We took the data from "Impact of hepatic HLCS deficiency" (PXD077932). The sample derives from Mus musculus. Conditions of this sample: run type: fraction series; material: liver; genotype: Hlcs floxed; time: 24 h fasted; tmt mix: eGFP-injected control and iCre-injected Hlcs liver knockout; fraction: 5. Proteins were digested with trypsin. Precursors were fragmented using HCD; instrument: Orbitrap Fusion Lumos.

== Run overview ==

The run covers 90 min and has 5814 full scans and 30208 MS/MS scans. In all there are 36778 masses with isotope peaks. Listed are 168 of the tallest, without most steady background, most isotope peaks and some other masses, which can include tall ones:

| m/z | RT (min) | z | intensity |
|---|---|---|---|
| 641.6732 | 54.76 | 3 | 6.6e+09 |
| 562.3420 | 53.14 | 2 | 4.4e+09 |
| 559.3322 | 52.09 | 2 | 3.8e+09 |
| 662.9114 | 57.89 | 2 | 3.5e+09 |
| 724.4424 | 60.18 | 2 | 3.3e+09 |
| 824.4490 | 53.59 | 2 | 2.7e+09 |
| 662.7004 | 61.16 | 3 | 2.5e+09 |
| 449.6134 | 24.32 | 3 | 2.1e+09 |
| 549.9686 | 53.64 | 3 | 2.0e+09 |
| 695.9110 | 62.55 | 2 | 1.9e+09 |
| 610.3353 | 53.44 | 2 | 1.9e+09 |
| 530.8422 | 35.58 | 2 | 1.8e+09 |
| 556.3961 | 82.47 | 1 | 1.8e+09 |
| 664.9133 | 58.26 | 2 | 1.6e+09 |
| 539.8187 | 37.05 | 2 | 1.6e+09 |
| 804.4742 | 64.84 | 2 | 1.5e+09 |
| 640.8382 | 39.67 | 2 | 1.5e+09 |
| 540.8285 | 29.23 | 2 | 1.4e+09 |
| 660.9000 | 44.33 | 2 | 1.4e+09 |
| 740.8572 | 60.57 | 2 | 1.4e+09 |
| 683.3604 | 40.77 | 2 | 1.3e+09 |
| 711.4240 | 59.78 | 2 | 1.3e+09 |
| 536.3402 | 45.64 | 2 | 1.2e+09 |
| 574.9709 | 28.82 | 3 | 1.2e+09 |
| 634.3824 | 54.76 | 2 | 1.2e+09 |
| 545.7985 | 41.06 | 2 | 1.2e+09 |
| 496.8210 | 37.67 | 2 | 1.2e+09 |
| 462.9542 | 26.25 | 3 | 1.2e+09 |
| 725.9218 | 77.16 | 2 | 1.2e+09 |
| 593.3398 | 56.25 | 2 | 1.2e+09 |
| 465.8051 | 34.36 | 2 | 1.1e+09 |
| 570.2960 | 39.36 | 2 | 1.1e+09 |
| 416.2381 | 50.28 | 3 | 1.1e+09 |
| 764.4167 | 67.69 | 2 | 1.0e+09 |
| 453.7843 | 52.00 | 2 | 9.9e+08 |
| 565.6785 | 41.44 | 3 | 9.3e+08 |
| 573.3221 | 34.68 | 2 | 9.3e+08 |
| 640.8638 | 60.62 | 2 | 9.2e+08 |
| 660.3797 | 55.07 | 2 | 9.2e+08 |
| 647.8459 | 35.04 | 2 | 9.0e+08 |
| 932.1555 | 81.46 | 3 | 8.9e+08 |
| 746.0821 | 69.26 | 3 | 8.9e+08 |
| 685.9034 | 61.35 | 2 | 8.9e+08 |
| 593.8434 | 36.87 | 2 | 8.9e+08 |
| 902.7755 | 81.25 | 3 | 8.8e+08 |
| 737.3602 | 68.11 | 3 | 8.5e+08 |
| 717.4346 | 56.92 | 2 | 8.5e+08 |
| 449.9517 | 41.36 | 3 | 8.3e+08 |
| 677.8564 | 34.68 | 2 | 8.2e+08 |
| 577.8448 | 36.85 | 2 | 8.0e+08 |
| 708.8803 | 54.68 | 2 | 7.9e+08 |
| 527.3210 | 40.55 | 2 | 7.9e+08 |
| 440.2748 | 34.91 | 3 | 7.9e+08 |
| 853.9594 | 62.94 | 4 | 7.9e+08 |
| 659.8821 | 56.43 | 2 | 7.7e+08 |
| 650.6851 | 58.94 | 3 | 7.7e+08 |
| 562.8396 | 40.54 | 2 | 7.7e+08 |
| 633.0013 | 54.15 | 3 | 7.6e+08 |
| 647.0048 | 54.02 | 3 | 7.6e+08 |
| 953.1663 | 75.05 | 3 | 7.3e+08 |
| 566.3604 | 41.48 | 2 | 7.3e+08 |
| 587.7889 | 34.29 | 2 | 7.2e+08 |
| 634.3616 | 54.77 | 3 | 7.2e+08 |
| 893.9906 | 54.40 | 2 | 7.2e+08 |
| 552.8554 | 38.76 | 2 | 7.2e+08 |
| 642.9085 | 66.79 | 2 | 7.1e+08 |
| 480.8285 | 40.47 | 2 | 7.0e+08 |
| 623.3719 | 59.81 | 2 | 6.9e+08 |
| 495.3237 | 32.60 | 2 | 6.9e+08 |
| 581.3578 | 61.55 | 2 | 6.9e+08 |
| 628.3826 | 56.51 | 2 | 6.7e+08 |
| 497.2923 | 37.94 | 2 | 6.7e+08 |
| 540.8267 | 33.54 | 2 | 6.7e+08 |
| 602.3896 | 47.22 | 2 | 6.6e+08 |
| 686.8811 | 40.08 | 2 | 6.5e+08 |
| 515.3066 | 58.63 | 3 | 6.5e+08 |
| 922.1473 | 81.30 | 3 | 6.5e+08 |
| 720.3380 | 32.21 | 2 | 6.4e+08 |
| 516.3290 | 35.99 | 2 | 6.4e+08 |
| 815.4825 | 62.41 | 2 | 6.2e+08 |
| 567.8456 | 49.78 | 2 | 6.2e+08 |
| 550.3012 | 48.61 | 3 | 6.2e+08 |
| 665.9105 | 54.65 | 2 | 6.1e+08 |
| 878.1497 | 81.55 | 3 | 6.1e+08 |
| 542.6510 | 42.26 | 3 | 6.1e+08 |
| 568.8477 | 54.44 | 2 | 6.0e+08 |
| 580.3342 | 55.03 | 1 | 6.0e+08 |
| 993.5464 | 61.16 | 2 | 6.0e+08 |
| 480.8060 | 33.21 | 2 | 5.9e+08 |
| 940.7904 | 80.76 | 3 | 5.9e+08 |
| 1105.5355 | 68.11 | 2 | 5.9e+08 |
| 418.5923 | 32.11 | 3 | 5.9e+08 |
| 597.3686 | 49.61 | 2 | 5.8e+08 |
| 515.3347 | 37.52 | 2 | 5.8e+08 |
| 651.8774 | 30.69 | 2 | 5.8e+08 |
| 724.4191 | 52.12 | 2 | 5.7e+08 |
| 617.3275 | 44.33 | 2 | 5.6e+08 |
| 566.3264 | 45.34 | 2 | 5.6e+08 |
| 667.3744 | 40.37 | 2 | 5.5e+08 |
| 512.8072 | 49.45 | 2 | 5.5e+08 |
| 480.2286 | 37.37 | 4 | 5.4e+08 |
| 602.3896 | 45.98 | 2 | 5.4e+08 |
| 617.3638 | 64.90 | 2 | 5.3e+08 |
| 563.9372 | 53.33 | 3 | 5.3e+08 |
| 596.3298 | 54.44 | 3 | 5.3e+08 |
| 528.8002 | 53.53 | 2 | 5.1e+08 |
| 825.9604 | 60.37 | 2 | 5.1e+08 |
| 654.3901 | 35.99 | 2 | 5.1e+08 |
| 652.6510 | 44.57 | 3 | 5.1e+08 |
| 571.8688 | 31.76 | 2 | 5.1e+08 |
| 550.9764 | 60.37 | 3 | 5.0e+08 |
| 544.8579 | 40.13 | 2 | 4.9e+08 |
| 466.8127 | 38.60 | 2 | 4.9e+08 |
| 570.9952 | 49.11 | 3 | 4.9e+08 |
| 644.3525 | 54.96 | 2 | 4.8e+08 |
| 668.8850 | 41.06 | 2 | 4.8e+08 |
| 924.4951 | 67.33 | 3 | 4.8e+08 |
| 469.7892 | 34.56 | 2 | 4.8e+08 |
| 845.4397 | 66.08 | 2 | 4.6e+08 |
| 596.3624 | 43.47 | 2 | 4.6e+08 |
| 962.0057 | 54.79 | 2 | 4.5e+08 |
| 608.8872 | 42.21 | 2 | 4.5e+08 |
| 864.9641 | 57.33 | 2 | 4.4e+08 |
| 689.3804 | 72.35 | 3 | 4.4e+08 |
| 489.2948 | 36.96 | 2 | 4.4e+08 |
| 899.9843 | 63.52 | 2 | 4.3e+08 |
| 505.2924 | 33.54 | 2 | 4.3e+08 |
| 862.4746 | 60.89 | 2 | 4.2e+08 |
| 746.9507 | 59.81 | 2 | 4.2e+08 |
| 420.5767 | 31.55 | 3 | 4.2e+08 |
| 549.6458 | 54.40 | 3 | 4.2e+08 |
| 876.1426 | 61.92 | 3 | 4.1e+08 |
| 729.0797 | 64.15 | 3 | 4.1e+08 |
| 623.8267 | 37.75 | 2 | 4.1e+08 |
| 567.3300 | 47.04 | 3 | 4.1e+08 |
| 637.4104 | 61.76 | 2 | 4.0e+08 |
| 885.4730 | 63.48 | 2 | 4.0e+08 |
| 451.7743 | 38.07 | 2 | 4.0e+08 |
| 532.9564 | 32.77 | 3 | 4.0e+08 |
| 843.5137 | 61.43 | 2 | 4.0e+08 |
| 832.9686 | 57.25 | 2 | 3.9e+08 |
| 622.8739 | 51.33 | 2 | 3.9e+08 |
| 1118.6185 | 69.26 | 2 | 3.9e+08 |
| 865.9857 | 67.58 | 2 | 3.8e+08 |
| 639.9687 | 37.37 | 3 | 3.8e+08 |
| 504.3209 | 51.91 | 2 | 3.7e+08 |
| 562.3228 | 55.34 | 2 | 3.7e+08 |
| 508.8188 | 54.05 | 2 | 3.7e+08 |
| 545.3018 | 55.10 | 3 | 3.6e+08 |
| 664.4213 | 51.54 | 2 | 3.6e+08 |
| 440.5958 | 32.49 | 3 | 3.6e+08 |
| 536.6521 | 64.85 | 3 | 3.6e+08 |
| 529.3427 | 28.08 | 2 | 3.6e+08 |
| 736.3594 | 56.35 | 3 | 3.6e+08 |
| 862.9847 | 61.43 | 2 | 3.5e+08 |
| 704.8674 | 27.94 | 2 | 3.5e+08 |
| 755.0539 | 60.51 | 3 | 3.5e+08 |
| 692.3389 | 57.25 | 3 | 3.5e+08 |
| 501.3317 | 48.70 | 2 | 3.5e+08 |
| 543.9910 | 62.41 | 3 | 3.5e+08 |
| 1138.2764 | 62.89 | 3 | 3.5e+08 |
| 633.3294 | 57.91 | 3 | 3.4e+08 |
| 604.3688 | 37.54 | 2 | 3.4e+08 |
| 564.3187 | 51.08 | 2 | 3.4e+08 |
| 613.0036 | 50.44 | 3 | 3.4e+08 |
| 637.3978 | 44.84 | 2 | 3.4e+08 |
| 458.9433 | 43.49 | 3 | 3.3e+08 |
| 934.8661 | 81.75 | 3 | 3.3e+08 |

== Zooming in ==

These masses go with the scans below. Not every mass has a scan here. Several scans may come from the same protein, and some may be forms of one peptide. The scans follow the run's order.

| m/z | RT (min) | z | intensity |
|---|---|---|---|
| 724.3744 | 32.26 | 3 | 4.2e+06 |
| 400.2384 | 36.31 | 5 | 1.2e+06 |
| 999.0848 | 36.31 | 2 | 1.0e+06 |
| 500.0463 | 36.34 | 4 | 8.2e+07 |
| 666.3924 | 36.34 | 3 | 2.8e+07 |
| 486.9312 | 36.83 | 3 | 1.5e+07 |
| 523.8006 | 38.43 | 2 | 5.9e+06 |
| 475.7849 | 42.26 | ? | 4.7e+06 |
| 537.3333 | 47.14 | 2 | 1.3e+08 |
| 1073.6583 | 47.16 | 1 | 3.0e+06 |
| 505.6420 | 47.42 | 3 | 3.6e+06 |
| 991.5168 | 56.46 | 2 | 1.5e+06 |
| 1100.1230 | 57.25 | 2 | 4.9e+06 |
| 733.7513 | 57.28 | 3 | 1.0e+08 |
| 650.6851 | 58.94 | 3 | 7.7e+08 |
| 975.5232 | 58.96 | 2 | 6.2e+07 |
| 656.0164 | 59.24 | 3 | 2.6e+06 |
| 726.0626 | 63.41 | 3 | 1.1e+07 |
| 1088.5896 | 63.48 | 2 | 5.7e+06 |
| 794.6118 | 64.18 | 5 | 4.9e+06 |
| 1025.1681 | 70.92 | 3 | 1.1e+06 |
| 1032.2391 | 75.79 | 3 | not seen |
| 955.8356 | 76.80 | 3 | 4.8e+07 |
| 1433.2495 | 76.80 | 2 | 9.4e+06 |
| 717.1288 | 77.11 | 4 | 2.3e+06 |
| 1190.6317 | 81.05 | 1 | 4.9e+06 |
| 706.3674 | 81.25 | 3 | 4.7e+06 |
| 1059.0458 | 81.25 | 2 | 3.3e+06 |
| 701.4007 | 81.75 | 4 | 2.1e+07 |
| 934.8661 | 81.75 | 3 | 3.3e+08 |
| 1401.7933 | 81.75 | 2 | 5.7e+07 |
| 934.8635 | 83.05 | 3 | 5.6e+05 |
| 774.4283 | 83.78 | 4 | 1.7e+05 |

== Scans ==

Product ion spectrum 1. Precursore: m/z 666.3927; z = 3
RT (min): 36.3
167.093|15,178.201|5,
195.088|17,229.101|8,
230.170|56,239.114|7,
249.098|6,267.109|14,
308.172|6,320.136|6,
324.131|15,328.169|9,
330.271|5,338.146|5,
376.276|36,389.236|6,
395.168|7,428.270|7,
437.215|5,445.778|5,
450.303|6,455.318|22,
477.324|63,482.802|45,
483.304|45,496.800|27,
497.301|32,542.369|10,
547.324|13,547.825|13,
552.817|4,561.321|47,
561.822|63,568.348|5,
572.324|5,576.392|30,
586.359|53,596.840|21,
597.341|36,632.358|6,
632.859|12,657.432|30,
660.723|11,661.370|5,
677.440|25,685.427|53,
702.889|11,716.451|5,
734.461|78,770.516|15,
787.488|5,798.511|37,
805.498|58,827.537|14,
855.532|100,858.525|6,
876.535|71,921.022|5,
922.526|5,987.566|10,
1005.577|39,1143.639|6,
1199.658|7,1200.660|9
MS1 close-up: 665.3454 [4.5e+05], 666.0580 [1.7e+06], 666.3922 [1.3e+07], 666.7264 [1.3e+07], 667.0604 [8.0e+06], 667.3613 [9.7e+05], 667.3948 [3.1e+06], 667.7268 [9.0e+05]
Call: K(tmt)PMVLGHEAAGTVTK(tmt) (85%); (tmt)-KPMVLGHEAAGTVTK(tmt) (10%)
The site of the modification is ambiguous.
From: Sorbitol dehydrogenase (Sord, Q64442)
Identified fragments, taking the likeliest candidate: int GH-CO (167.09), int GH (195.09), int PM (229.10), intact tag (230.17), int HE-CO (239.11), int HE-H2O (249.10), int HE (267.11), int LGH (308.17), int HEA-H2O (320.14), int GHE (324.13), int PMV (328.17), a1 (330.27), int HEA (338.15), y1 (376.28), int GHEA (395.17), b6++ (428.27), int LGHE (437.22), b2 (455.32), y2 (477.32), b7++ (496.80), b7++ M+1 (497.30), b8++ (561.32), b8++ M+1 (561.82), b3-H2O (568.35), y3 (576.39), b3 (586.36), b9++ (596.84), b10++ (632.36), a4 (657.43), parent-NH3+++ (660.72), y4 (677.44), b4 (685.43), y5-H2O (716.45), y5 (734.46), a5 (770.52), y6-H2O (787.49), b5 (798.51), y6 (805.50), a6 (827.54), b6 (855.53), y7-H2O (858.53), y7 (876.54), y8-H2O (987.57), y8 (1005.58), y10 (1199.66), y10 M+1 (1200.66)

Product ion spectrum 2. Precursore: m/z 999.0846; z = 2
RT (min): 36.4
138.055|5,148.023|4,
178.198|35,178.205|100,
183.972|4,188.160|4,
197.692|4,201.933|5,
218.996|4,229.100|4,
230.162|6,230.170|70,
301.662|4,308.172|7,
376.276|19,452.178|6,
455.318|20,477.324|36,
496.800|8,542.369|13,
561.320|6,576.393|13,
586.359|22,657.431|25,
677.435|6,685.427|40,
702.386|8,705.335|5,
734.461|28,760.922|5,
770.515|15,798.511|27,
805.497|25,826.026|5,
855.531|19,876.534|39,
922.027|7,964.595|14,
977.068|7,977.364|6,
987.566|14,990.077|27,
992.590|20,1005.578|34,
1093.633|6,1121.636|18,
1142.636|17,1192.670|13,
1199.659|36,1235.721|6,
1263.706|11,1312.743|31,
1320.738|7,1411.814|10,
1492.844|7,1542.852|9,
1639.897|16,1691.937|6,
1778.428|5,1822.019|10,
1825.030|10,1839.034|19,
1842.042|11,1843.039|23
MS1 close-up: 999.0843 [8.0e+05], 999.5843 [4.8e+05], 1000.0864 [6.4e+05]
The same neutral mass as scan 1, in a different charge state and at about the same time. Recurring here: scan 1's y2, y3, y4, y5, y6, y7, y8 and y10.
Call: K(tmt)PMVLGHEAAGTVTK(tmt) (99%)
From: Sorbitol dehydrogenase (Sord, Q64442)
Identified fragments: int PM (229.10), intact tag (230.17), int LGH (308.17), y1 (376.28), b2 (455.32), y2 (477.32), b7++ (496.80), b8++ (561.32), y3 (576.39), b3 (586.36), a4 (657.43), y4 (677.44), b4 (685.43), b12-H2O++ (702.39), y5 (734.46), b13++ (760.92), a5 (770.52), b5 (798.51), y6 (805.50), b6 (855.53), y7 (876.53), a7 (964.60), y8-H2O (987.57), parent-H2O++ (990.08), b7 (992.59), y8 (1005.58), a8 (1093.63), b8 (1121.64), y9 (1142.64), b9 (1192.67), y10 (1199.66), a10 (1235.72), b10 (1263.71), y11 (1312.74), b11 (1320.74), y12 (1411.81), y13 (1542.85), y14 (1639.90)

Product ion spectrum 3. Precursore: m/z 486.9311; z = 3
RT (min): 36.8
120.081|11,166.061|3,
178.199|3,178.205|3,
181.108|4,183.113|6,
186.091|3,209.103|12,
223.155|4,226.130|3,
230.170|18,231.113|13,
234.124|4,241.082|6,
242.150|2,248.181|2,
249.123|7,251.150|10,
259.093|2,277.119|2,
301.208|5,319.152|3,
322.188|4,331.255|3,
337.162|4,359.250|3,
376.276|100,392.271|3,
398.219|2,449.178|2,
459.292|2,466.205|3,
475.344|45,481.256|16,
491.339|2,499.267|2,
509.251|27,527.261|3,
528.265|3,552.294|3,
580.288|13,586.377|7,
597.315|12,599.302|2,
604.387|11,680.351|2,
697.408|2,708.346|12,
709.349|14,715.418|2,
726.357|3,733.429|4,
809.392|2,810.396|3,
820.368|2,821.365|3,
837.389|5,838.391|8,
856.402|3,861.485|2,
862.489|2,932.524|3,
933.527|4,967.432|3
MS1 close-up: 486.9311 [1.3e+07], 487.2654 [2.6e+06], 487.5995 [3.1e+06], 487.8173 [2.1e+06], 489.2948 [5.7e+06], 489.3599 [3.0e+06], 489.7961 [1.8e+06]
Call: EFLHAQEEVK(tmt) (99%)
From: 26S proteasome regulatory subunit 6B (Psmc4, P54775)
Identified fragments: imm. F (120.08), int HA-CO (181.11), int HA (209.10), int LH-CO (223.16), intact tag (230.17), int EE-H2O (241.08), a2 (249.12), int LH (251.15), int EE (259.09), b2 (277.12), int LHA (322.19), int HAQ (337.16), y1-NH3 (359.25), y1 (376.28), int FLH (398.22), int HAQE (466.21), y2 (475.34), parent-NH3+++ (481.26), a4 (499.27), b4-H2O (509.25), b4 (527.26), b5-H2O (580.29), y3-H2O (586.38), y3 (604.39), b6-H2O (708.35), y4-H2O (715.42), b6 (726.36), y4 (733.43), b7-H2O (837.39), y5 (861.49), y5 M+1 (862.49), y6 (932.52), y6 M+1 (933.53)

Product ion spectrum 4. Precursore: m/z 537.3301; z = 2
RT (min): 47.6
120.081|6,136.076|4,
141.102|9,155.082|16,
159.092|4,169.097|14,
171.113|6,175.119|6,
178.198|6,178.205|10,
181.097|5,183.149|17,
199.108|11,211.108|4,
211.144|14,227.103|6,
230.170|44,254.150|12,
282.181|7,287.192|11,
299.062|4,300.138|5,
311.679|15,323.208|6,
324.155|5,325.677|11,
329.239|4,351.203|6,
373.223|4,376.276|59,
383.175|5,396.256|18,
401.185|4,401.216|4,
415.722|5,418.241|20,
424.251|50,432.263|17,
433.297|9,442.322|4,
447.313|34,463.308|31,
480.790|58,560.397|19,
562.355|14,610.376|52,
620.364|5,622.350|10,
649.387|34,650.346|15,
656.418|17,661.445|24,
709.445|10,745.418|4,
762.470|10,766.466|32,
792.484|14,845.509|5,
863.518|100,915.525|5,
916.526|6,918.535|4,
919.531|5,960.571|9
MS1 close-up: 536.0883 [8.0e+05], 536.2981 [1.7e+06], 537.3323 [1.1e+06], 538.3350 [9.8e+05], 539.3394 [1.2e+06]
Call: (tmt)-VLVDVGSR (90%)
From: RIKEN cDNA 2700097O09 gene (2700097O09Rik, Q6PGK3)
Identified fragments: y1 (175.12), intact tag (230.17), b1 (329.24), y4-NH3 (401.22), y4 (418.24), b2 (442.32), b4 (656.42), y7 (745.42)

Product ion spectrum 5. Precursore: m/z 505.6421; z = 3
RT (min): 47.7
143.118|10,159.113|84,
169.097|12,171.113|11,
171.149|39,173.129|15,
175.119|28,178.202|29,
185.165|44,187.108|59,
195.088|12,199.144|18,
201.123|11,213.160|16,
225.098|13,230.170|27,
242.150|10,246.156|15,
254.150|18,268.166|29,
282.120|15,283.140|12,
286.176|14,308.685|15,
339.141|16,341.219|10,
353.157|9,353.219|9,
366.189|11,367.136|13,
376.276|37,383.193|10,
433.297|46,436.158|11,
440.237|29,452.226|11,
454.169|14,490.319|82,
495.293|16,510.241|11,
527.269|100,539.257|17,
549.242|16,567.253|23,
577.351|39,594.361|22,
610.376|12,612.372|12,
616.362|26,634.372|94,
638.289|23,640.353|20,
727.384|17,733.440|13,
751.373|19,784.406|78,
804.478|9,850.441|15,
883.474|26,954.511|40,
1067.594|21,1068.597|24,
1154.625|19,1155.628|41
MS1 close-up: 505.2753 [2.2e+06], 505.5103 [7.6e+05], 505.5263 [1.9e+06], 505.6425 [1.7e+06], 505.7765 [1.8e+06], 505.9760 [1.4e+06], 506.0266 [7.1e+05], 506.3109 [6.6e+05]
Call: VLQATVVAVGSGGK(tmt) (99%)
From: 10 kDa heat shock protein, mitochondrial (Hspe1, Q64433)
Identified fragments: a2 (185.17), b2 (213.16), intact tag (230.17), y5-H2O++ (308.69), b3 (341.22), y1 (376.28), y2 (433.30), y3 (490.32), b5-H2O (495.29), y4 (577.35), b6-H2O (594.36), b6 (612.37), y5-H2O (616.36), y5 (634.37), y6 (733.44), y7 (804.48)

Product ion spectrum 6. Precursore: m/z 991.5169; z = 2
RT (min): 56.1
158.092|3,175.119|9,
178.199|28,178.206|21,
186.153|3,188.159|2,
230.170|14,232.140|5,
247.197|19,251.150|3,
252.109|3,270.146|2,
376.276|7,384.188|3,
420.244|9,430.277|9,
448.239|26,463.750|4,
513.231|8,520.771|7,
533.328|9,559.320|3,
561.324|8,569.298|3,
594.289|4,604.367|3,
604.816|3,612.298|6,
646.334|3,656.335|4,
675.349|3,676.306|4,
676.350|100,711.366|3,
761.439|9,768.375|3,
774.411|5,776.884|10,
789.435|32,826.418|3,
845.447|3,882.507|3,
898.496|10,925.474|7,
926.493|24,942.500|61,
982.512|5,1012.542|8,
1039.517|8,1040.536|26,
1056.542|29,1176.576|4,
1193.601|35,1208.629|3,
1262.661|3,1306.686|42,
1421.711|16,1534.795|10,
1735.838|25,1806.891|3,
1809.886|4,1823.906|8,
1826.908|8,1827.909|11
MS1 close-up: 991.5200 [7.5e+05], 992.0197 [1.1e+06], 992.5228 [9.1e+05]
Call: (tmt)-W(diox)IDIHNPATNEVVGR (90%)
From: Methylmalonate-semialdehyde/malonate-semialdehyde dehydrogenase [acylating], mitochondrial (Aldh6a1, Q9EQ20)
Identified fragments: y1-NH3 (158.09), y1 (175.12), intact tag (230.17), y2 (232.14), int IH (251.15), int HN (252.11), int PAT (270.15), int NPAT (384.19), a1 (420.24), y4 (430.28), b1 (448.24), int PATNE (513.23), a2 (533.33), y5 (559.32), b2 (561.32), b7++ (569.30), b8++ (604.82), int PATNEV (612.30), b9-H2O++ (646.33), y6-NH3 (656.34), b3 (676.35), y13++ (711.37), a4 (761.44), b11-NH3++ (768.38), y7 (774.41), b11++ (776.88), b4 (789.44), b12++ (826.42), y8 (845.45), a5 (898.50), y9-NH3 (925.47), b5 (926.49), y9 (942.50), parent-H2O++ (982.51), a6 (1012.54), y10-NH3 (1039.52), b6 (1040.54), y10 (1056.54), y11-NH3 (1176.58), y11 (1193.60), b8 (1208.63), y12 (1306.69), y13 (1421.71), y14 (1534.80)

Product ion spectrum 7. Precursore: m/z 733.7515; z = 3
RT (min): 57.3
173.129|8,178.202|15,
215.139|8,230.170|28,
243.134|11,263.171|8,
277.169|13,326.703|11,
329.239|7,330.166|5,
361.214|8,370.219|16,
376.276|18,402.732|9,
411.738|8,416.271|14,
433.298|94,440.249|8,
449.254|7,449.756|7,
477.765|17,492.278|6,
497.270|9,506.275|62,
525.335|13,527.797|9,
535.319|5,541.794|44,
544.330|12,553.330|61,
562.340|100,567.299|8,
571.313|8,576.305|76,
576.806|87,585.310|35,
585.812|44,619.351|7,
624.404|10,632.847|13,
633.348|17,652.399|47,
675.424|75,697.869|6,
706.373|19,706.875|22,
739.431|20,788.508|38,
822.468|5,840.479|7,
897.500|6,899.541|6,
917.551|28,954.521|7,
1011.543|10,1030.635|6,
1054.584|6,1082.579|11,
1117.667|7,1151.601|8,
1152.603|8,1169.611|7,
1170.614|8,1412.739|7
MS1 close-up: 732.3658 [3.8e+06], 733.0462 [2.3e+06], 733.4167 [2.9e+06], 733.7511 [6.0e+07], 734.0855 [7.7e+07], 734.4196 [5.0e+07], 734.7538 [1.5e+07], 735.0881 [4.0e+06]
Call: (tmt)-VSHVSTGGGASLELLEGK(tmt) (99%)
From: Phosphoglycerate kinase 1 (Pgk1, P09411) (or a close relative)
Identified fragments: int LE-CO (215.14), intact tag (230.17), int LE (243.13), b3++ (277.17), b4++ (326.70), b1 (329.24), int SLE (330.17), b5-H2O++ (361.21), b5++ (370.22), y1 (376.28), b6-H2O++ (411.74), b2 (416.27), y2 (433.30), b7-H2O++ (440.25), b7++ (449.25), b7++ M+1 (449.76), b8++ (477.77), b9-H2O++ (497.27), b9++ (506.28), a3 (525.34), b3-H2O (535.32), b10++ (541.79), y3-H2O (544.33), b3 (553.33), y3 (562.34), b11-H2O++ (576.31), b11-H2O++ M+1 (576.81), b11++ (585.31), b11++ M+1 (585.81), a4 (624.40), b12-H2O++ (632.85), b12-H2O++ M+1 (633.35), b4 (652.40), y4 (675.42), b13++ (706.37), b13++ M+1 (706.88), b5 (739.43), y5 (788.51), b6-H2O (822.47), b6 (840.48), b7 (897.50), y6-H2O (899.54), y6 (917.55), b8 (954.52), b9 (1011.54), y7 (1030.64), a10 (1054.58), b10 (1082.58), y8 (1117.67), b11-H2O (1151.60), b11-H2O M+1 (1152.60), b11 (1169.61), b11 M+1 (1170.61)

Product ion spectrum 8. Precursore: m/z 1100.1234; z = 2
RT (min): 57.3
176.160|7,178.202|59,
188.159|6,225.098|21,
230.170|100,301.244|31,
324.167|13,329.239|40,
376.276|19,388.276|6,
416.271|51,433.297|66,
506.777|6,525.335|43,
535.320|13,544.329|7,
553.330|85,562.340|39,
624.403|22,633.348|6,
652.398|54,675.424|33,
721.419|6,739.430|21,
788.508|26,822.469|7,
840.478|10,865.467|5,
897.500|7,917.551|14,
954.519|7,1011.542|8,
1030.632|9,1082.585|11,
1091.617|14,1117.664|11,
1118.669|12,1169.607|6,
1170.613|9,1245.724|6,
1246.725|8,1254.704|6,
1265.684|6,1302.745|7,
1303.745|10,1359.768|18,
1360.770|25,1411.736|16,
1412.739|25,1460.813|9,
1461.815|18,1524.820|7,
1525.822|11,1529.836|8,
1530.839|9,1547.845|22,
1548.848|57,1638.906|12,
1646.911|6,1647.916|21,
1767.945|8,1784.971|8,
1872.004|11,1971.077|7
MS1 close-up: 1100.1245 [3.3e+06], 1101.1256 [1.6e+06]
Same neutral mass as scan 7, in a different charge state and at about the same time. Shared peaks include scan 7's y1, y2, y3, y4, y5, y6, y7 and y8.
Call: (tmt)-VSHVSTGGGASLELLEGK(tmt) (99%)
From: Phosphoglycerate kinase 1 (Pgk1, P09411) (or a close relative)
Identified fragments: int SH (225.10), intact tag (230.17), a1 (301.24), int SHV (324.17), b1 (329.24), y1 (376.28), a2 (388.28), b2 (416.27), y2 (433.30), a3 (525.34), b3-H2O (535.32), y3-H2O (544.33), b3 (553.33), y3 (562.34), a4 (624.40), b4 (652.40), y4 (675.42), b5-H2O (721.42), b5 (739.43), y5 (788.51), b6-H2O (822.47), b6 (840.48), b7 (897.50), y6 (917.55), b8 (954.52), b9 (1011.54), y7 (1030.63), b10 (1082.59), parent-NH3++ (1091.62), y8 (1117.66), y8 M+1 (1118.67), b11 (1169.61), b11 M+1 (1170.61), y10 (1245.72), y10 M+1 (1246.73), y11 (1302.75), y11 M+1 (1303.75), y12 (1359.77), y12 M+1 (1360.77), b13 (1411.74), b13 M+1 (1412.74), y13 (1460.81), b14 (1524.82), b14 M+1 (1525.82), y14-H2O (1529.84), y14-H2O M+1 (1530.84), y14 (1547.85), y15 (1646.91)

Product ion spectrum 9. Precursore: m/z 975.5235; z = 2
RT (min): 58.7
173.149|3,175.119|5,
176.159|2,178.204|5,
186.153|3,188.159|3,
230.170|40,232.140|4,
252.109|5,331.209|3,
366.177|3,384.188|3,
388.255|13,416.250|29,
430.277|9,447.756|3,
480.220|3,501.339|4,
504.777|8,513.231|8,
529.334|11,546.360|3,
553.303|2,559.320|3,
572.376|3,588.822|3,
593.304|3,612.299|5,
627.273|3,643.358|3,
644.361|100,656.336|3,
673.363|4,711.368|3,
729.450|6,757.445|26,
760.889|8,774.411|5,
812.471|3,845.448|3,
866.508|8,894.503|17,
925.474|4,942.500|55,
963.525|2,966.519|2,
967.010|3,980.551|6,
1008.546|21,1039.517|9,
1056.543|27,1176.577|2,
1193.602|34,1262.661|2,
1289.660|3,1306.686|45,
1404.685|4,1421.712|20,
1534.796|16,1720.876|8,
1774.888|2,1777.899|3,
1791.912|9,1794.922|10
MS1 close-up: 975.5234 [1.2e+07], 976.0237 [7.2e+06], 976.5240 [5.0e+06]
Relative to scan 6, this peptide measures about 31.99 Da lighter. Recurring here: scan 6's y7, y8, y9, y10, y11, y12, y13 and y14. Shifted by that mass: that scan's b1 to 416.25, b2 to 529.33, b3 to 644.36, b4 to 757.45, b5 to 894.50.
Call: (tmt)-WIDIHNPATNEVVGR (99%)
From: Methylmalonate-semialdehyde/malonate-semialdehyde dehydrogenase [acylating], mitochondrial (Aldh6a1, Q9EQ20)
Identified fragments: y1 (175.12), intact tag (230.17), y2 (232.14), int HN (252.11), y3 (331.21), int DIH (366.18), int NPAT (384.19), a1 (388.26), b1 (416.25), y4 (430.28), int DIHN (480.22), a2 (501.34), int PATNE (513.23), b2 (529.33), b7++ (553.30), y5 (559.32), b8++ (588.82), int PATNEV (612.30), b3 (644.36), y6-NH3 (656.34), y6 (673.36), a4 (729.45), b4 (757.45), b11++ (760.89), y7 (774.41), y8 (845.45), a5 (866.51), b5 (894.50), y9-NH3 (925.47), y9 (942.50), parent-H2O++ (966.52), parent-NH3++ (967.01), a6 (980.55), b6 (1008.55), y10-NH3 (1039.52), y10 (1056.54), y11-NH3 (1176.58), y11 (1193.60), y12-NH3 (1289.66), y12 (1306.69), y13-NH3 (1404.69), y13 (1421.71), y14 (1534.80)

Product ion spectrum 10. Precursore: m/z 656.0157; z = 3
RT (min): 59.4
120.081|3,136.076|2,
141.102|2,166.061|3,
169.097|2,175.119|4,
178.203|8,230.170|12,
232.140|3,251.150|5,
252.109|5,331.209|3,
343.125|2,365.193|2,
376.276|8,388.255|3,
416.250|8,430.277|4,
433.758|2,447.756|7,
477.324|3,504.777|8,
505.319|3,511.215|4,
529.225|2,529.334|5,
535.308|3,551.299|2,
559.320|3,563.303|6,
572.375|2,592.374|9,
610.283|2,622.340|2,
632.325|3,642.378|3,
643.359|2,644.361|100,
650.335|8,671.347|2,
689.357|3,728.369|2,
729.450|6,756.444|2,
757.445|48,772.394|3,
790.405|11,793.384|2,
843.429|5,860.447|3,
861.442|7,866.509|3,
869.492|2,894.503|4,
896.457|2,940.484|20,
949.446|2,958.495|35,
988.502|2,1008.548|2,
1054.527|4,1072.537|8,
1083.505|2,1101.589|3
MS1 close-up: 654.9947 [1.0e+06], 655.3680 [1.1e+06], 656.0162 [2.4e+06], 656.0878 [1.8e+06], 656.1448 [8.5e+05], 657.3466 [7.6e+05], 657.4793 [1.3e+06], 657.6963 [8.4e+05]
Call: none found

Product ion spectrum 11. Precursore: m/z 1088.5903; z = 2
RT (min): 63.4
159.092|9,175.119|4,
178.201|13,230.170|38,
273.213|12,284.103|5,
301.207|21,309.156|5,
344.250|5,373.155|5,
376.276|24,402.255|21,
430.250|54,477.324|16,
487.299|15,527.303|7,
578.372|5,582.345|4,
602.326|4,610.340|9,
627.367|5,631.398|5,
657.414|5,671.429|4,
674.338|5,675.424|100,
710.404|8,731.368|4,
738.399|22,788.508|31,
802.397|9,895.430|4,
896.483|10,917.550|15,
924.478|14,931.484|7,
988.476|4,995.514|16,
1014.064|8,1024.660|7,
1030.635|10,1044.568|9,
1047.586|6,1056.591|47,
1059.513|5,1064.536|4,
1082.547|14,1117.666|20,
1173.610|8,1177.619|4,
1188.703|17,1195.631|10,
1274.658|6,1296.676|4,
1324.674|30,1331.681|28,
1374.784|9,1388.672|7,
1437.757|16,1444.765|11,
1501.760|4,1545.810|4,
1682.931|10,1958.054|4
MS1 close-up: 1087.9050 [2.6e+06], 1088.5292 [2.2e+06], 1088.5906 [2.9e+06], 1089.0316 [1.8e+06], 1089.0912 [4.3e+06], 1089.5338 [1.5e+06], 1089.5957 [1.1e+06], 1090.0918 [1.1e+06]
Call: (tmt)-AEPM(ox)QWASLELPTTK(tmt) (99%)
From: Cysteine and histidine-rich domain-containing protein 1 (Chordc1, Q9D1P4)
Identified fragments: imm. W (159.09), intact tag (230.17), a1 (273.21), b1 (301.21), int PM(ox)Q (373.16), y1 (376.28), a2 (402.26), b2 (430.25), y2 (477.32), b3 (527.30), y3 (578.37), b4-CH4SO (610.34), y4-H2O (657.41), b4 (674.34), y4 (675.42), b5-CH4SO (738.40), y5 (788.51), b5 (802.40), y6 (917.55), b6-CH4SO (924.48), b6 (988.48), b7-CH4SO (995.51), y7 (1030.64), parent-CH4SO++ (1056.59), b7 (1059.51), b8-CH4SO (1082.55), y8 (1117.67), y9 (1188.70), b9-CH4SO (1195.63), b10-CH4SO (1324.67), y10 (1374.78), b10 (1388.67), b11-CH4SO (1437.76), b11 (1501.76), y13-CH4SO (1682.93)

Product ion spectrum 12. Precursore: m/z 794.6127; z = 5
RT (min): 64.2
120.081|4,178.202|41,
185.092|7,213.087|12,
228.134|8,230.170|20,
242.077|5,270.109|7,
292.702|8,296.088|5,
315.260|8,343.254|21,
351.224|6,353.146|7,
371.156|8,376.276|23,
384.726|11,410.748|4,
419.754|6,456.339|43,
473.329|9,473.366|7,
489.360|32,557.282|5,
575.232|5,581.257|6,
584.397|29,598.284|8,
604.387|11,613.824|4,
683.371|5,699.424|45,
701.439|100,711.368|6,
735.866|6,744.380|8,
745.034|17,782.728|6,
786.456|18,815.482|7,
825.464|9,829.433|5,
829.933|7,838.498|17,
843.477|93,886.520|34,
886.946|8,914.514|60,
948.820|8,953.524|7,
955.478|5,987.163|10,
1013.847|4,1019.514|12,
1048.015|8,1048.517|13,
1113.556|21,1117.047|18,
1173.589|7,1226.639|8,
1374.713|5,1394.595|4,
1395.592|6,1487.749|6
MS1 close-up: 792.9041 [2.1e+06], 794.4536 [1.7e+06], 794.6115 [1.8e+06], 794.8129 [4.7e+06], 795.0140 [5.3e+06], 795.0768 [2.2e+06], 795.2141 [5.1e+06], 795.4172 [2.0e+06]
Call: (tmt)-LLQDSGAPDGTLNIIHGQHDAVNFIC(cam)DHPDIK(tmt) (99%)
From: Methylmalonate-semialdehyde/malonate-semialdehyde dehydrogenase [acylating], mitochondrial (Aldh6a1, Q9EQ20)
Identified fragments: imm. F (120.08), int PD-CO (185.09), int PD (213.09), int LN (228.13), intact tag (230.17), int PDG (270.11), a1 (315.26), b1 (343.25), y4++ (351.22), int PDGT (371.16), y1 (376.28), y5-H2O++ (410.75), y5++ (419.75), b2 (456.34), y2 (489.36), y7++ (557.28), b3 (584.40), int PDGTLN (598.28), y3 (604.39), y8++ (613.82), b4 (699.42), y4 (701.44), y10-NH3++ (735.87), y10++ (744.38), b5 (786.46), a6 (815.48), b6-H2O (825.46), y12++ (829.43), y12++ M+1 (829.93), y5 (838.50), b6 (843.48), a7 (886.52), y13++ (886.95), b7 (914.51), y6 (953.52), y14++ (955.48), y15++ (1019.51), y16++ (1048.02), y16++ M+1 (1048.52), y7 (1113.56), y8 (1226.64), y10 (1487.75)

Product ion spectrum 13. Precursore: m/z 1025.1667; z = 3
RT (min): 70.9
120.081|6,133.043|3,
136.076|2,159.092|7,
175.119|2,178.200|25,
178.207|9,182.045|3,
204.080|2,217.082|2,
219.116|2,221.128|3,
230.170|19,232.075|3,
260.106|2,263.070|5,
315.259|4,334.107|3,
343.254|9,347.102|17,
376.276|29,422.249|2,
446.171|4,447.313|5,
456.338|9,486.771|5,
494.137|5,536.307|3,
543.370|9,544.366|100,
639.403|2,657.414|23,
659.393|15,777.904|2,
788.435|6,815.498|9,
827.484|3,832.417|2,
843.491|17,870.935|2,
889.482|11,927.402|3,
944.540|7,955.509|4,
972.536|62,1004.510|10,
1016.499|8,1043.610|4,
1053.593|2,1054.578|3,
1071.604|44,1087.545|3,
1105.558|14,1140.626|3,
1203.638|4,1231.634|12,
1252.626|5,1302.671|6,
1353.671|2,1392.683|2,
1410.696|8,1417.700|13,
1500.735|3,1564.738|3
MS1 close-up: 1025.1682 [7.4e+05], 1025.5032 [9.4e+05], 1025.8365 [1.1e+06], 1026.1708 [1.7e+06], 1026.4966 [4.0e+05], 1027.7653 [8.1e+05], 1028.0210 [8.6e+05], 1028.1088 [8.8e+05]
Call: (tmt)-LLSNWEVC(cam)ADM(ox)VGTFTDTEDPAK(tmt) (99%)
From: Retinol-binding protein 4 (Rbp4, Q00724)
Identified fragments: imm. F (120.08), imm. C(cam) (133.04), imm. W (159.09), int C(cam)A-CO (204.08), int TD (217.08), intact tag (230.17), int C(cam)A (232.08), int VC(cam) (260.11), int DM(ox) (263.07), a1 (315.26), int ADM(ox) (334.11), b1 (343.25), int C(cam)AD (347.10), y1 (376.28), int VC(cam)AD (446.17), y2 (447.31), b2 (456.34), int C(cam)ADM(ox) (494.14), b3 (543.37), y3 (544.37), b4-H2O (639.40), b4 (657.41), y4 (659.39), y5 (788.44), a5 (815.50), b5 (843.49), y6 (889.48), a6 (944.54), b6-NH3 (955.51), b6 (972.54), y7 (1004.51), a7 (1043.61), b7-H2O (1053.59), b7-NH3 (1054.58), b7 (1071.60), y8-H2O (1087.55), y8 (1105.56), a8 (1203.64), b8 (1231.63), y9 (1252.63), b9 (1302.67), y10 (1353.67), y11-H2O (1392.68), y11 (1410.70), b10 (1417.70), b11-CH4SO (1500.74), b11 (1564.74)

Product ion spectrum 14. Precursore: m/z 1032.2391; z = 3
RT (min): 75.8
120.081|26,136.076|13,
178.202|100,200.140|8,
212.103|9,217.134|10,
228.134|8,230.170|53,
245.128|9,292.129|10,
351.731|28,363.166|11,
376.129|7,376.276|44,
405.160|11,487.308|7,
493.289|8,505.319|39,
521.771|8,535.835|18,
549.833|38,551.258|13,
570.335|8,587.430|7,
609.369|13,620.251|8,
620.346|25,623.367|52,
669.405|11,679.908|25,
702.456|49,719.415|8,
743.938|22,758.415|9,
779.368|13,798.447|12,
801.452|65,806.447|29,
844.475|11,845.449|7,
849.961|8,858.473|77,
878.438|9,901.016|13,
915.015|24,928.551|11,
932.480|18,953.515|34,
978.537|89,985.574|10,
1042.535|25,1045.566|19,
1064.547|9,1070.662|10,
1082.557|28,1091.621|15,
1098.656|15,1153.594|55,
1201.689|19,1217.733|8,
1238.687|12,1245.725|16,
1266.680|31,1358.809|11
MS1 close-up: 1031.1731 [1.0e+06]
Call: (tmt)-K(tmt)DPEGLFLQDNIIAEFSVDEK(tmt) (99%)
From: Retinol-binding protein 4 (Rbp4, Q00724)
Identified fragments: imm. F (120.08), int NI-CO (200.14), int NI (228.13), intact tag (230.17), b2++ (351.73), y1 (376.28), y2-H2O (487.31), b5++ (493.29), y2 (505.32), b6++ (549.83), b1 (587.43), y3 (620.35), b7++ (623.37), b8++ (679.91), b2 (702.46), y4 (719.42), b9++ (743.94), b10++ (801.45), y5 (806.45), b11-NH3++ (849.96), b11++ (858.47), b12++ (915.02), b4 (928.55), y6 (953.52), b5 (985.57), y7-H2O (1064.55), a6 (1070.66), y7 (1082.56), b6 (1098.66), y8 (1153.59), a7 (1217.73), b7 (1245.73), y9 (1266.68), b8 (1358.81)

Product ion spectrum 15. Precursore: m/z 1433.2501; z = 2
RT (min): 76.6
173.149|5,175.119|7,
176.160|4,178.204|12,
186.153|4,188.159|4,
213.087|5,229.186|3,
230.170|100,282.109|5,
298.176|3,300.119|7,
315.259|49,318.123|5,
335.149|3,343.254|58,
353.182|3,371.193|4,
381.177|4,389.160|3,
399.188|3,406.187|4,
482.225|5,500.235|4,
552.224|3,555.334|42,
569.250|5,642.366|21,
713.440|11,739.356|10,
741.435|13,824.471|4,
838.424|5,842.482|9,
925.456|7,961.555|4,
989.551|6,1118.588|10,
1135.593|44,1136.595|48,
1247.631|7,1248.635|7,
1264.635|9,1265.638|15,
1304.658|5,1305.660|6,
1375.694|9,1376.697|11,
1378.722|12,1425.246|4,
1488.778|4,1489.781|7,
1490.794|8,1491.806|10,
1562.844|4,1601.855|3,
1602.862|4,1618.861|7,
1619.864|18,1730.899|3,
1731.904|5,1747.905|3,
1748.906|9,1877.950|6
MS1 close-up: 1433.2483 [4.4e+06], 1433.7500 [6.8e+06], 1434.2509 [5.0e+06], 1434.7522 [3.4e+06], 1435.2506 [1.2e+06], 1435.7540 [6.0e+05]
Call: (tmt)-LPDSVTFEEGALIEPLSVGIYAC(cam)R (99%)
From: Sorbitol dehydrogenase (Sord, Q64442)
Identified fragments: y1 (175.12), int PD (213.09), intact tag (230.17), int PDS-H2O (282.11), int PLS (298.18), int PDS (300.12), a1 (315.26), y2-NH3 (318.12), y2 (335.15), b1 (343.25), int EGAL (371.19), y3-NH3 (389.16), int PDSV (399.19), y3 (406.19), int PDSVT (500.24), y4-NH3 (552.22), b3 (555.33), y4 (569.25), b4 (642.37), a5 (713.44), y6 (739.36), b5 (741.44), b6-H2O (824.47), y7 (838.42), b6 (842.48), y8 (925.46), a7 (961.56), b7 (989.55), b8 (1118.59), y10 (1135.59), y10 M+1 (1136.60), b9 (1247.63), b9 M+1 (1248.64), y11 (1264.64), b10 (1304.66), b10 M+1 (1305.66), b11 (1375.69), b11 M+1 (1376.70), b12 (1488.78), y13 (1490.79), y13 M+1 (1491.81), b13 (1601.86), b13 M+1 (1602.86), y15 (1618.86), b14 (1730.90), b14 M+1 (1731.90), y16 (1747.91)

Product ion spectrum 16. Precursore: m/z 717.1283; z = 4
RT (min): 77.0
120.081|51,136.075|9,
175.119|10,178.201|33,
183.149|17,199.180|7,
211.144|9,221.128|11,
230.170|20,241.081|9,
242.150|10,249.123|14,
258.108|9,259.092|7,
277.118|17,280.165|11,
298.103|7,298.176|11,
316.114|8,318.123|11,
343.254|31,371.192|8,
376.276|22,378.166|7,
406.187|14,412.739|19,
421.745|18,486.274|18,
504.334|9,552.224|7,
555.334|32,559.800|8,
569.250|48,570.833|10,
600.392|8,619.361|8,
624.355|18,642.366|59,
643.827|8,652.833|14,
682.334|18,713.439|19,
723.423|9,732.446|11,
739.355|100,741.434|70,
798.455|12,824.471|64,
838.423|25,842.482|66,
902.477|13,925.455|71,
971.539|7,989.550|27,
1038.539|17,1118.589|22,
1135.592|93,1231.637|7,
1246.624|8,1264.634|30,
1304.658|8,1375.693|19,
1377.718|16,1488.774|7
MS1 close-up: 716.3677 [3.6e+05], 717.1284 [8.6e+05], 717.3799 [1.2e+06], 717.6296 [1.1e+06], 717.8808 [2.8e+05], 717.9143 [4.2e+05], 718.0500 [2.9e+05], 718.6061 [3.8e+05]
Same neutral mass as scan 15, in a different charge state and at about the same time. Recurring here: scan 15's y1, y3, y4, y6, y7, y8, y10 and y11.
Call: (tmt)-LPDSVTFEEGALIEPLSVGIYAC(cam)R (99%)
From: Sorbitol dehydrogenase (Sord, Q64442)
Identified fragments: imm. F (120.08), imm. Y (136.08), y1 (175.12), int PL-CO (183.15), int PL (211.14), int TF-CO (221.13), intact tag (230.17), int EE-H2O (241.08), int GAL (242.15), int TF (249.12), int EGA (258.11), int EE (259.09), int FE (277.12), int PLS-H2O (280.17), int EEG-H2O (298.10), int PLS (298.18), int EEG (316.11), y2-NH3 (318.12), b1 (343.25), int EGAL (371.19), int TFE (378.17), y3 (406.19), y4-NH3 (552.22), b3 (555.33), y4 (569.25), b4-H2O (624.36), b4 (642.37), y5 (682.33), a5 (713.44), b5-H2O (723.42), y6 (739.36), b5 (741.43), b6-H2O (824.47), y7 (838.42), b6 (842.48), y8 (925.46), b7-H2O (971.54), b7 (989.55), y9 (1038.54), b8 (1118.59), y10 (1135.59), y11-H2O (1246.62), y11 (1264.63), b10 (1304.66), b11 (1375.69), y12 (1377.72), b12 (1488.77)

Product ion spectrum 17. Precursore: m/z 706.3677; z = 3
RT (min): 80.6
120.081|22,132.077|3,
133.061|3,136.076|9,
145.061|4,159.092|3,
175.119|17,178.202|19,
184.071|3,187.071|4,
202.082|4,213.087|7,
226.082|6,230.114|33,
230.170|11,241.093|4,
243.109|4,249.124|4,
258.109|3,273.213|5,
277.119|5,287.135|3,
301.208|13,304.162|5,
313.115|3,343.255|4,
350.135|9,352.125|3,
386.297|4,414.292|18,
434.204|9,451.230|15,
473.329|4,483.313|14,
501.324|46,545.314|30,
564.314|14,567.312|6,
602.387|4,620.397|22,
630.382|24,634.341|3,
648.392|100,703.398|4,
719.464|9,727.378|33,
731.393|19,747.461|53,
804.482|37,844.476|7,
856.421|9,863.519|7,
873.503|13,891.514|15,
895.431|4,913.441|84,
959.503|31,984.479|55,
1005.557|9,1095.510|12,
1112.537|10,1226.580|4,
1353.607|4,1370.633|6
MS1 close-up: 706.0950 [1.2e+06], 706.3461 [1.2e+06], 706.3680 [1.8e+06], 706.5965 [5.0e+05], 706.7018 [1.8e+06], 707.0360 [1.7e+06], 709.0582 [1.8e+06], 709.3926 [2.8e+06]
Call: (tmt)-AISFVGSNQAGEYIFER (99%)
From: Methylmalonate-semialdehyde/malonate-semialdehyde dehydrogenase [acylating], mitochondrial (Aldh6a1, Q9EQ20)
Identified fragments: imm. F (120.08), imm. Y (136.08), int GS (145.06), y1 (175.12), int SN-H2O (184.07), int GE (187.07), int SN (202.08), intact tag (230.17), int NQ (243.11), int FE-CO (249.12), int AGE (258.11), a1 (273.21), int FE (277.12), y2-NH3 (287.14), b1 (301.21), y2 (304.16), int GEY (350.14), a2 (386.30), b2 (414.29), y3-NH3 (434.20), y3 (451.23), a3 (473.33), b3-H2O (483.31), b3 (501.32), y4 (564.31), a4 (620.40), b4-H2O (630.38), b4 (648.39), a5 (719.46), y5 (727.38), b5 (747.46), b6 (804.48), y6 (856.42), a7 (863.52), b7-H2O (873.50), b7 (891.51), y7-H2O (895.43), y7 (913.44), y8 (984.48), b8 (1005.56), y9-NH3 (1095.51), y9 (1112.54), y10 (1226.58), y12-NH3 (1353.61), y12 (1370.63)

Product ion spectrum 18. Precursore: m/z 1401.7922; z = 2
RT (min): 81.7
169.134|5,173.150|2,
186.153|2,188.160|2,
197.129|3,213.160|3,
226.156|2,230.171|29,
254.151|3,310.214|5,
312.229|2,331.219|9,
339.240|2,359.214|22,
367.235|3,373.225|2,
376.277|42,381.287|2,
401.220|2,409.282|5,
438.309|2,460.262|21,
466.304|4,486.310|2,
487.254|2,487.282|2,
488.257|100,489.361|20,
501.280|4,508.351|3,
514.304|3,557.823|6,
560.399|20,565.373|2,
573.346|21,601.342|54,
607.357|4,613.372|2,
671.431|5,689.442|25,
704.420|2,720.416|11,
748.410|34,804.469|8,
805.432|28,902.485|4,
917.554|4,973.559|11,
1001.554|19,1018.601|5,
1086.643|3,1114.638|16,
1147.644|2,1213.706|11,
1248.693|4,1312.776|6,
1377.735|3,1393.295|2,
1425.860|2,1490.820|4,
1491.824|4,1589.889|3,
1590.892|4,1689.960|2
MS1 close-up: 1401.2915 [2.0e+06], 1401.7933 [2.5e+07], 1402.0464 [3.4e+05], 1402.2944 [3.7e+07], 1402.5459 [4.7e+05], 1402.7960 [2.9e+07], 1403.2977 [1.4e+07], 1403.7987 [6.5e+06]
Call: (tmt)-EEIFGPVLVVLETETLDEAIK(tmt) (99%)
From: Methylmalonate-semialdehyde/malonate-semialdehyde dehydrogenase [acylating], mitochondrial (Aldh6a1, Q9EQ20)
Identified fragments: int PV-CO (169.13), int PV (197.13), int VL (213.16), intact tag (230.17), int GPV (254.15), int PVL (310.21), int VLV (312.23), a1 (331.22), b1 (359.21), int GPVL (367.24), y1 (376.28), int FGPV (401.22), int PVLV (409.28), a2 (460.26), b2 (488.26), y2 (489.36), int PVLVV (508.35), y3 (560.40), a3 (573.35), b3 (601.34), y4-H2O (671.43), y4 (689.44), a4 (720.42), b4 (748.41), y5 (804.47), b5 (805.43), b6 (902.49), y6 (917.55), a7 (973.56), b7 (1001.55), y7 (1018.60), a8 (1086.64), b8 (1114.64), y8 (1147.64), b9 (1213.71), y9 (1248.69), b10 (1312.78), y10 (1377.74), parent-NH3++ (1393.30), b11 (1425.86), y11 (1490.82), y11 M+1 (1491.82), y12 (1589.89), y12 M+1 (1590.89)

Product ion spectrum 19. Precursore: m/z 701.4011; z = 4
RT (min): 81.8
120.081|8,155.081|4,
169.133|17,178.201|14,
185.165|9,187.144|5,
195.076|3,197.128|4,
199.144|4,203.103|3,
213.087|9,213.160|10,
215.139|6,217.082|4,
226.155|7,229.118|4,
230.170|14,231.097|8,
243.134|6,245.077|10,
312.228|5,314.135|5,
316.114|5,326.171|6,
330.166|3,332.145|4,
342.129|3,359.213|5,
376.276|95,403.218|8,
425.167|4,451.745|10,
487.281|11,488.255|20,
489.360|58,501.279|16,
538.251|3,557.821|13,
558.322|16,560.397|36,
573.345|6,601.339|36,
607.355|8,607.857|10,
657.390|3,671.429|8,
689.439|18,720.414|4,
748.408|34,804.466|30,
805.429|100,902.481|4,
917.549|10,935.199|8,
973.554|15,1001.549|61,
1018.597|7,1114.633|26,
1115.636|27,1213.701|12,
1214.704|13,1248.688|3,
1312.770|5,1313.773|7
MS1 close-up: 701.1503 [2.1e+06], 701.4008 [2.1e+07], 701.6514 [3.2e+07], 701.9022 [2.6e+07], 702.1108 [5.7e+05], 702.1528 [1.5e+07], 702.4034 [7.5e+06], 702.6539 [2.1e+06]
The same neutral mass as scan 18, in a different charge state and at about the same time. The peaks in common include scan 18's y1, y2, y3, y4, y5, y6, y7 and y9.
Call: (tmt)-EEIFGPVLVVLETETLDEAIK(tmt) (99%)
From: Methylmalonate-semialdehyde/malonate-semialdehyde dehydrogenase [acylating], mitochondrial (Aldh6a1, Q9EQ20)
Identified fragments: imm. F (120.08), int GP (155.08), int PV-CO (169.13), int VL-CO (185.17), int TL-CO (187.14), int PV (197.13), int VV (199.14), int ET-CO (203.10), int ET-H2O (213.09), int VL (213.16), int TL (215.14), int DE-CO (217.08), int LD (229.12), intact tag (230.17), int ET (231.10), int EI (243.13), int DE (245.08), int VLV (312.23), int TET-H2O (314.14), int DEA (316.11), int TLD (330.17), int TET (332.15), b1 (359.21), y1 (376.28), b2 (488.26), y2 (489.36), y3 (560.40), a3 (573.35), b3 (601.34), y4-H2O (671.43), y4 (689.44), a4 (720.41), b4 (748.41), y5 (804.47), b5 (805.43), b6 (902.48), y6 (917.55), a7 (973.55), b7 (1001.55), y7 (1018.60), b8 (1114.63), b8 M+1 (1115.64), b9 (1213.70), b9 M+1 (1214.70), y9 (1248.69), b10 (1312.77), b10 M+1 (1313.77)

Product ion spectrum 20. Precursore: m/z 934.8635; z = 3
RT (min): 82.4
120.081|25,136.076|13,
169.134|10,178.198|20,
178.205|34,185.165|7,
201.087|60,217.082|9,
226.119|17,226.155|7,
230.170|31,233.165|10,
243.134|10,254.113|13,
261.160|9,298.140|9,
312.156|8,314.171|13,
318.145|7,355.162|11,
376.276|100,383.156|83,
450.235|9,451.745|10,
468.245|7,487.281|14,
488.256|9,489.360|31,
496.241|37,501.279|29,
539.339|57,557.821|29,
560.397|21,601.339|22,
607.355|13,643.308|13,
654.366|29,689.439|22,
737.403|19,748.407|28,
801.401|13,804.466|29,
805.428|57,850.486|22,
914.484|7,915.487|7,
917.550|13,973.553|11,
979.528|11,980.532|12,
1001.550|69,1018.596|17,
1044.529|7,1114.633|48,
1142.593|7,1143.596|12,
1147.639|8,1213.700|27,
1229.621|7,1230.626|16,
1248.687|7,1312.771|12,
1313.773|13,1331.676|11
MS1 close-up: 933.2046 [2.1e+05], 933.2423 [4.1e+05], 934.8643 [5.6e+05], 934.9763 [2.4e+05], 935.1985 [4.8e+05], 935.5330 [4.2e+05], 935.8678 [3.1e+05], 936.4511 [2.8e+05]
Same neutral mass as scan 18, in a different charge state. The peaks in common include scan 18's y2, y3, y4, y5, y6, y7, y8 and y9.
Call: (tmt)-EEIFGPVLVVLETETLDEAIK(tmt) (99%)
From: Methylmalonate-semialdehyde/malonate-semialdehyde dehydrogenase [acylating], mitochondrial (Aldh6a1, Q9EQ20)
Identified fragments: imm. F (120.08), int EA (201.09), intact tag (230.17), int IF-CO (233.17), int EI (243.13), int IF (261.16), int EAI (314.17), y1 (376.28), b2 (488.26), y2 (489.36), y3 (560.40), b3 (601.34), y4 (689.44), y11-NH3++ (737.40), b4 (748.41), y5 (804.47), b5 (805.43), y6 (917.55), a7 (973.55), b7 (1001.55), y7 (1018.60), b8 (1114.63), y8 (1147.64), b9 (1213.70), y9 (1248.69), b10 (1312.77), b10 M+1 (1313.77)

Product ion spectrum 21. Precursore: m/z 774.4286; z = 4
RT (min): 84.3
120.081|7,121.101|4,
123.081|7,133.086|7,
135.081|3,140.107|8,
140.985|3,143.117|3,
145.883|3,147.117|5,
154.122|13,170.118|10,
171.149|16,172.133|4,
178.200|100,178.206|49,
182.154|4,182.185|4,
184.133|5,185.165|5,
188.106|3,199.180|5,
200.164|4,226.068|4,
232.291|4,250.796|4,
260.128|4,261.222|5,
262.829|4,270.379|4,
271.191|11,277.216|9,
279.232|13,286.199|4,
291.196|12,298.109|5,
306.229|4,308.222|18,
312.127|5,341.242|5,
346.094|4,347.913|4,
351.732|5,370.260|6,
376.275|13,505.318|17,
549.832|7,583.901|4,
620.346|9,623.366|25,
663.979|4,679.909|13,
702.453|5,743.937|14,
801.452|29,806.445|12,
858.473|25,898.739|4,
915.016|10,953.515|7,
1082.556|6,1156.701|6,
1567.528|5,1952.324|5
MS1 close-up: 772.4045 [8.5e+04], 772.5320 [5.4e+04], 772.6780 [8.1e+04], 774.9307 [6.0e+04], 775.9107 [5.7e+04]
Same neutral mass as scan 14, at another charge, but 8 min later. Recurring here: that scan's b11++, b12++, y1, y2, y3, y5, y6 and y7.
Call: (tmt)-K(tmt)DPEGLFLQDNIIAEFSVDEK(tmt) (99%)
From: Retinol-binding protein 4 (Rbp4, Q00724)
Identified fragments: imm. F (120.08), b2++ (351.73), y1 (376.28), y2 (505.32), b6++ (549.83), y3 (620.35), b7++ (623.37), b8++ (679.91), b2 (702.45), b9++ (743.94), b10++ (801.45), y5 (806.45), b11++ (858.47), b12++ (915.02), y6 (953.52), y7 (1082.56)

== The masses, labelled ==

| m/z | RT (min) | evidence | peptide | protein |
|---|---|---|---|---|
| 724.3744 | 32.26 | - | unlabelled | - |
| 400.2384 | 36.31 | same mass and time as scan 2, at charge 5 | K(tmt)PMVLGHEAAGTVTK(tmt) | Sord |
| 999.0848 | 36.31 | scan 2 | K(tmt)PMVLGHEAAGTVTK(tmt) | Sord |
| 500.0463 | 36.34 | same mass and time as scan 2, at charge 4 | K(tmt)PMVLGHEAAGTVTK(tmt) | Sord |
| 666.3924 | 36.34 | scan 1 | K(tmt)PMVLGHEAAGTVTK(tmt) (site uncertain) | Sord |
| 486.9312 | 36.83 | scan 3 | EFLHAQEEVK(tmt) | Psmc4 |
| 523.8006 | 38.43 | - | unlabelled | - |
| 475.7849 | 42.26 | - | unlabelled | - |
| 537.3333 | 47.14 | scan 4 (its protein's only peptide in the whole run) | (tmt)-VLVDVGSR | RIKEN cDNA 2700097O09 gene (Q6PGK3) (rests on one peptide) |
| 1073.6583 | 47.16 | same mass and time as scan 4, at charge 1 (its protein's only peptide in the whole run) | (tmt)-VLVDVGSR | RIKEN cDNA 2700097O09 gene (Q6PGK3) (rests on one peptide) |
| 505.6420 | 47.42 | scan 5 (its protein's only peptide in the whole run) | VLQATVVAVGSGGK(tmt) | Hspe1 (rests on one peptide) |
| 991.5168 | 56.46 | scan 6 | (tmt)-W(diox)IDIHNPATNEVVGR | Aldh6a1 |
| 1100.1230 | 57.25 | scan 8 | (tmt)-VSHVSTGGGASLELLEGK(tmt) | Pgk1 (or a close relative) |
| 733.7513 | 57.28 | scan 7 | (tmt)-VSHVSTGGGASLELLEGK(tmt) | Pgk1 (or a close relative) |
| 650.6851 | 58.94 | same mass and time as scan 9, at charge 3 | (tmt)-WIDIHNPATNEVVGR | Aldh6a1 |
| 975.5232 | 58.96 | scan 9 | (tmt)-WIDIHNPATNEVVGR | Aldh6a1 |
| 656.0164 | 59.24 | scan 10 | unlabelled | - |
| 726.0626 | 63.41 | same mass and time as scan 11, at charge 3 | (tmt)-AEPM(ox)QWASLELPTTK(tmt) | Chordc1 |
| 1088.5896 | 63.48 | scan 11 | (tmt)-AEPM(ox)QWASLELPTTK(tmt) | Chordc1 |
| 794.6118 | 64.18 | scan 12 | (tmt)-LLQDSGAPDGTLNIIHGQHDAVNFIC(cam)DHPDIK(tmt) | Aldh6a1 |
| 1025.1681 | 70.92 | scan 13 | (tmt)-LLSNWEVC(cam)ADM(ox)VGTFTDTEDPAK(tmt) | Rbp4 |
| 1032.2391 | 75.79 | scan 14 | (tmt)-K(tmt)DPEGLFLQDNIIAEFSVDEK(tmt) | Rbp4 |
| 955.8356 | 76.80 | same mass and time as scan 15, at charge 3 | (tmt)-LPDSVTFEEGALIEPLSVGIYAC(cam)R | Sord |
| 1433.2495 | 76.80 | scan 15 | (tmt)-LPDSVTFEEGALIEPLSVGIYAC(cam)R | Sord |
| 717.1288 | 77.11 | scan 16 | (tmt)-LPDSVTFEEGALIEPLSVGIYAC(cam)R | Sord |
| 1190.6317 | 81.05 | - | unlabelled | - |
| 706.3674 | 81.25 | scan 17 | (tmt)-AISFVGSNQAGEYIFER | Aldh6a1 |
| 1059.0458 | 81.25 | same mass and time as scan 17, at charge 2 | (tmt)-AISFVGSNQAGEYIFER | Aldh6a1 |
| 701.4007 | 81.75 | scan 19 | (tmt)-EEIFGPVLVVLETETLDEAIK(tmt) | Aldh6a1 |
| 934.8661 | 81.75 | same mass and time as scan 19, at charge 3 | (tmt)-EEIFGPVLVVLETETLDEAIK(tmt) | Aldh6a1 |
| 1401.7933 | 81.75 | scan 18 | (tmt)-EEIFGPVLVVLETETLDEAIK(tmt) | Aldh6a1 |
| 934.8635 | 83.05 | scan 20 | (tmt)-EEIFGPVLVVLETETLDEAIK(tmt) | Aldh6a1 |
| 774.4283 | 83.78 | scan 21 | (tmt)-K(tmt)DPEGLFLQDNIIAEFSVDEK(tmt) | Rbp4 |

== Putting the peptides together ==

- Scans 1, 2, 15 and 16: 2 peptides of Sorbitol dehydrogenase (Sord, Q64442). These scans cover residues 64-78 and 143-166 of its 357 residues.
- Scans 6, 9, 12, 17, 18, 19 and 20: 4 peptides of Methylmalonate-semialdehyde/malonate-semialdehyde dehydrogenase [acylating], mitochondrial (Aldh6a1, Q9EQ20). These scans cover residues 56-70, 224-272 and 416-436 of its 535 residues.
- Scans 13, 14 and 21: 2 peptides of Retinol-binding protein 4 (Rbp4, Q00724). These scans cover residues 48-68 and 81-103 of its 201 residues.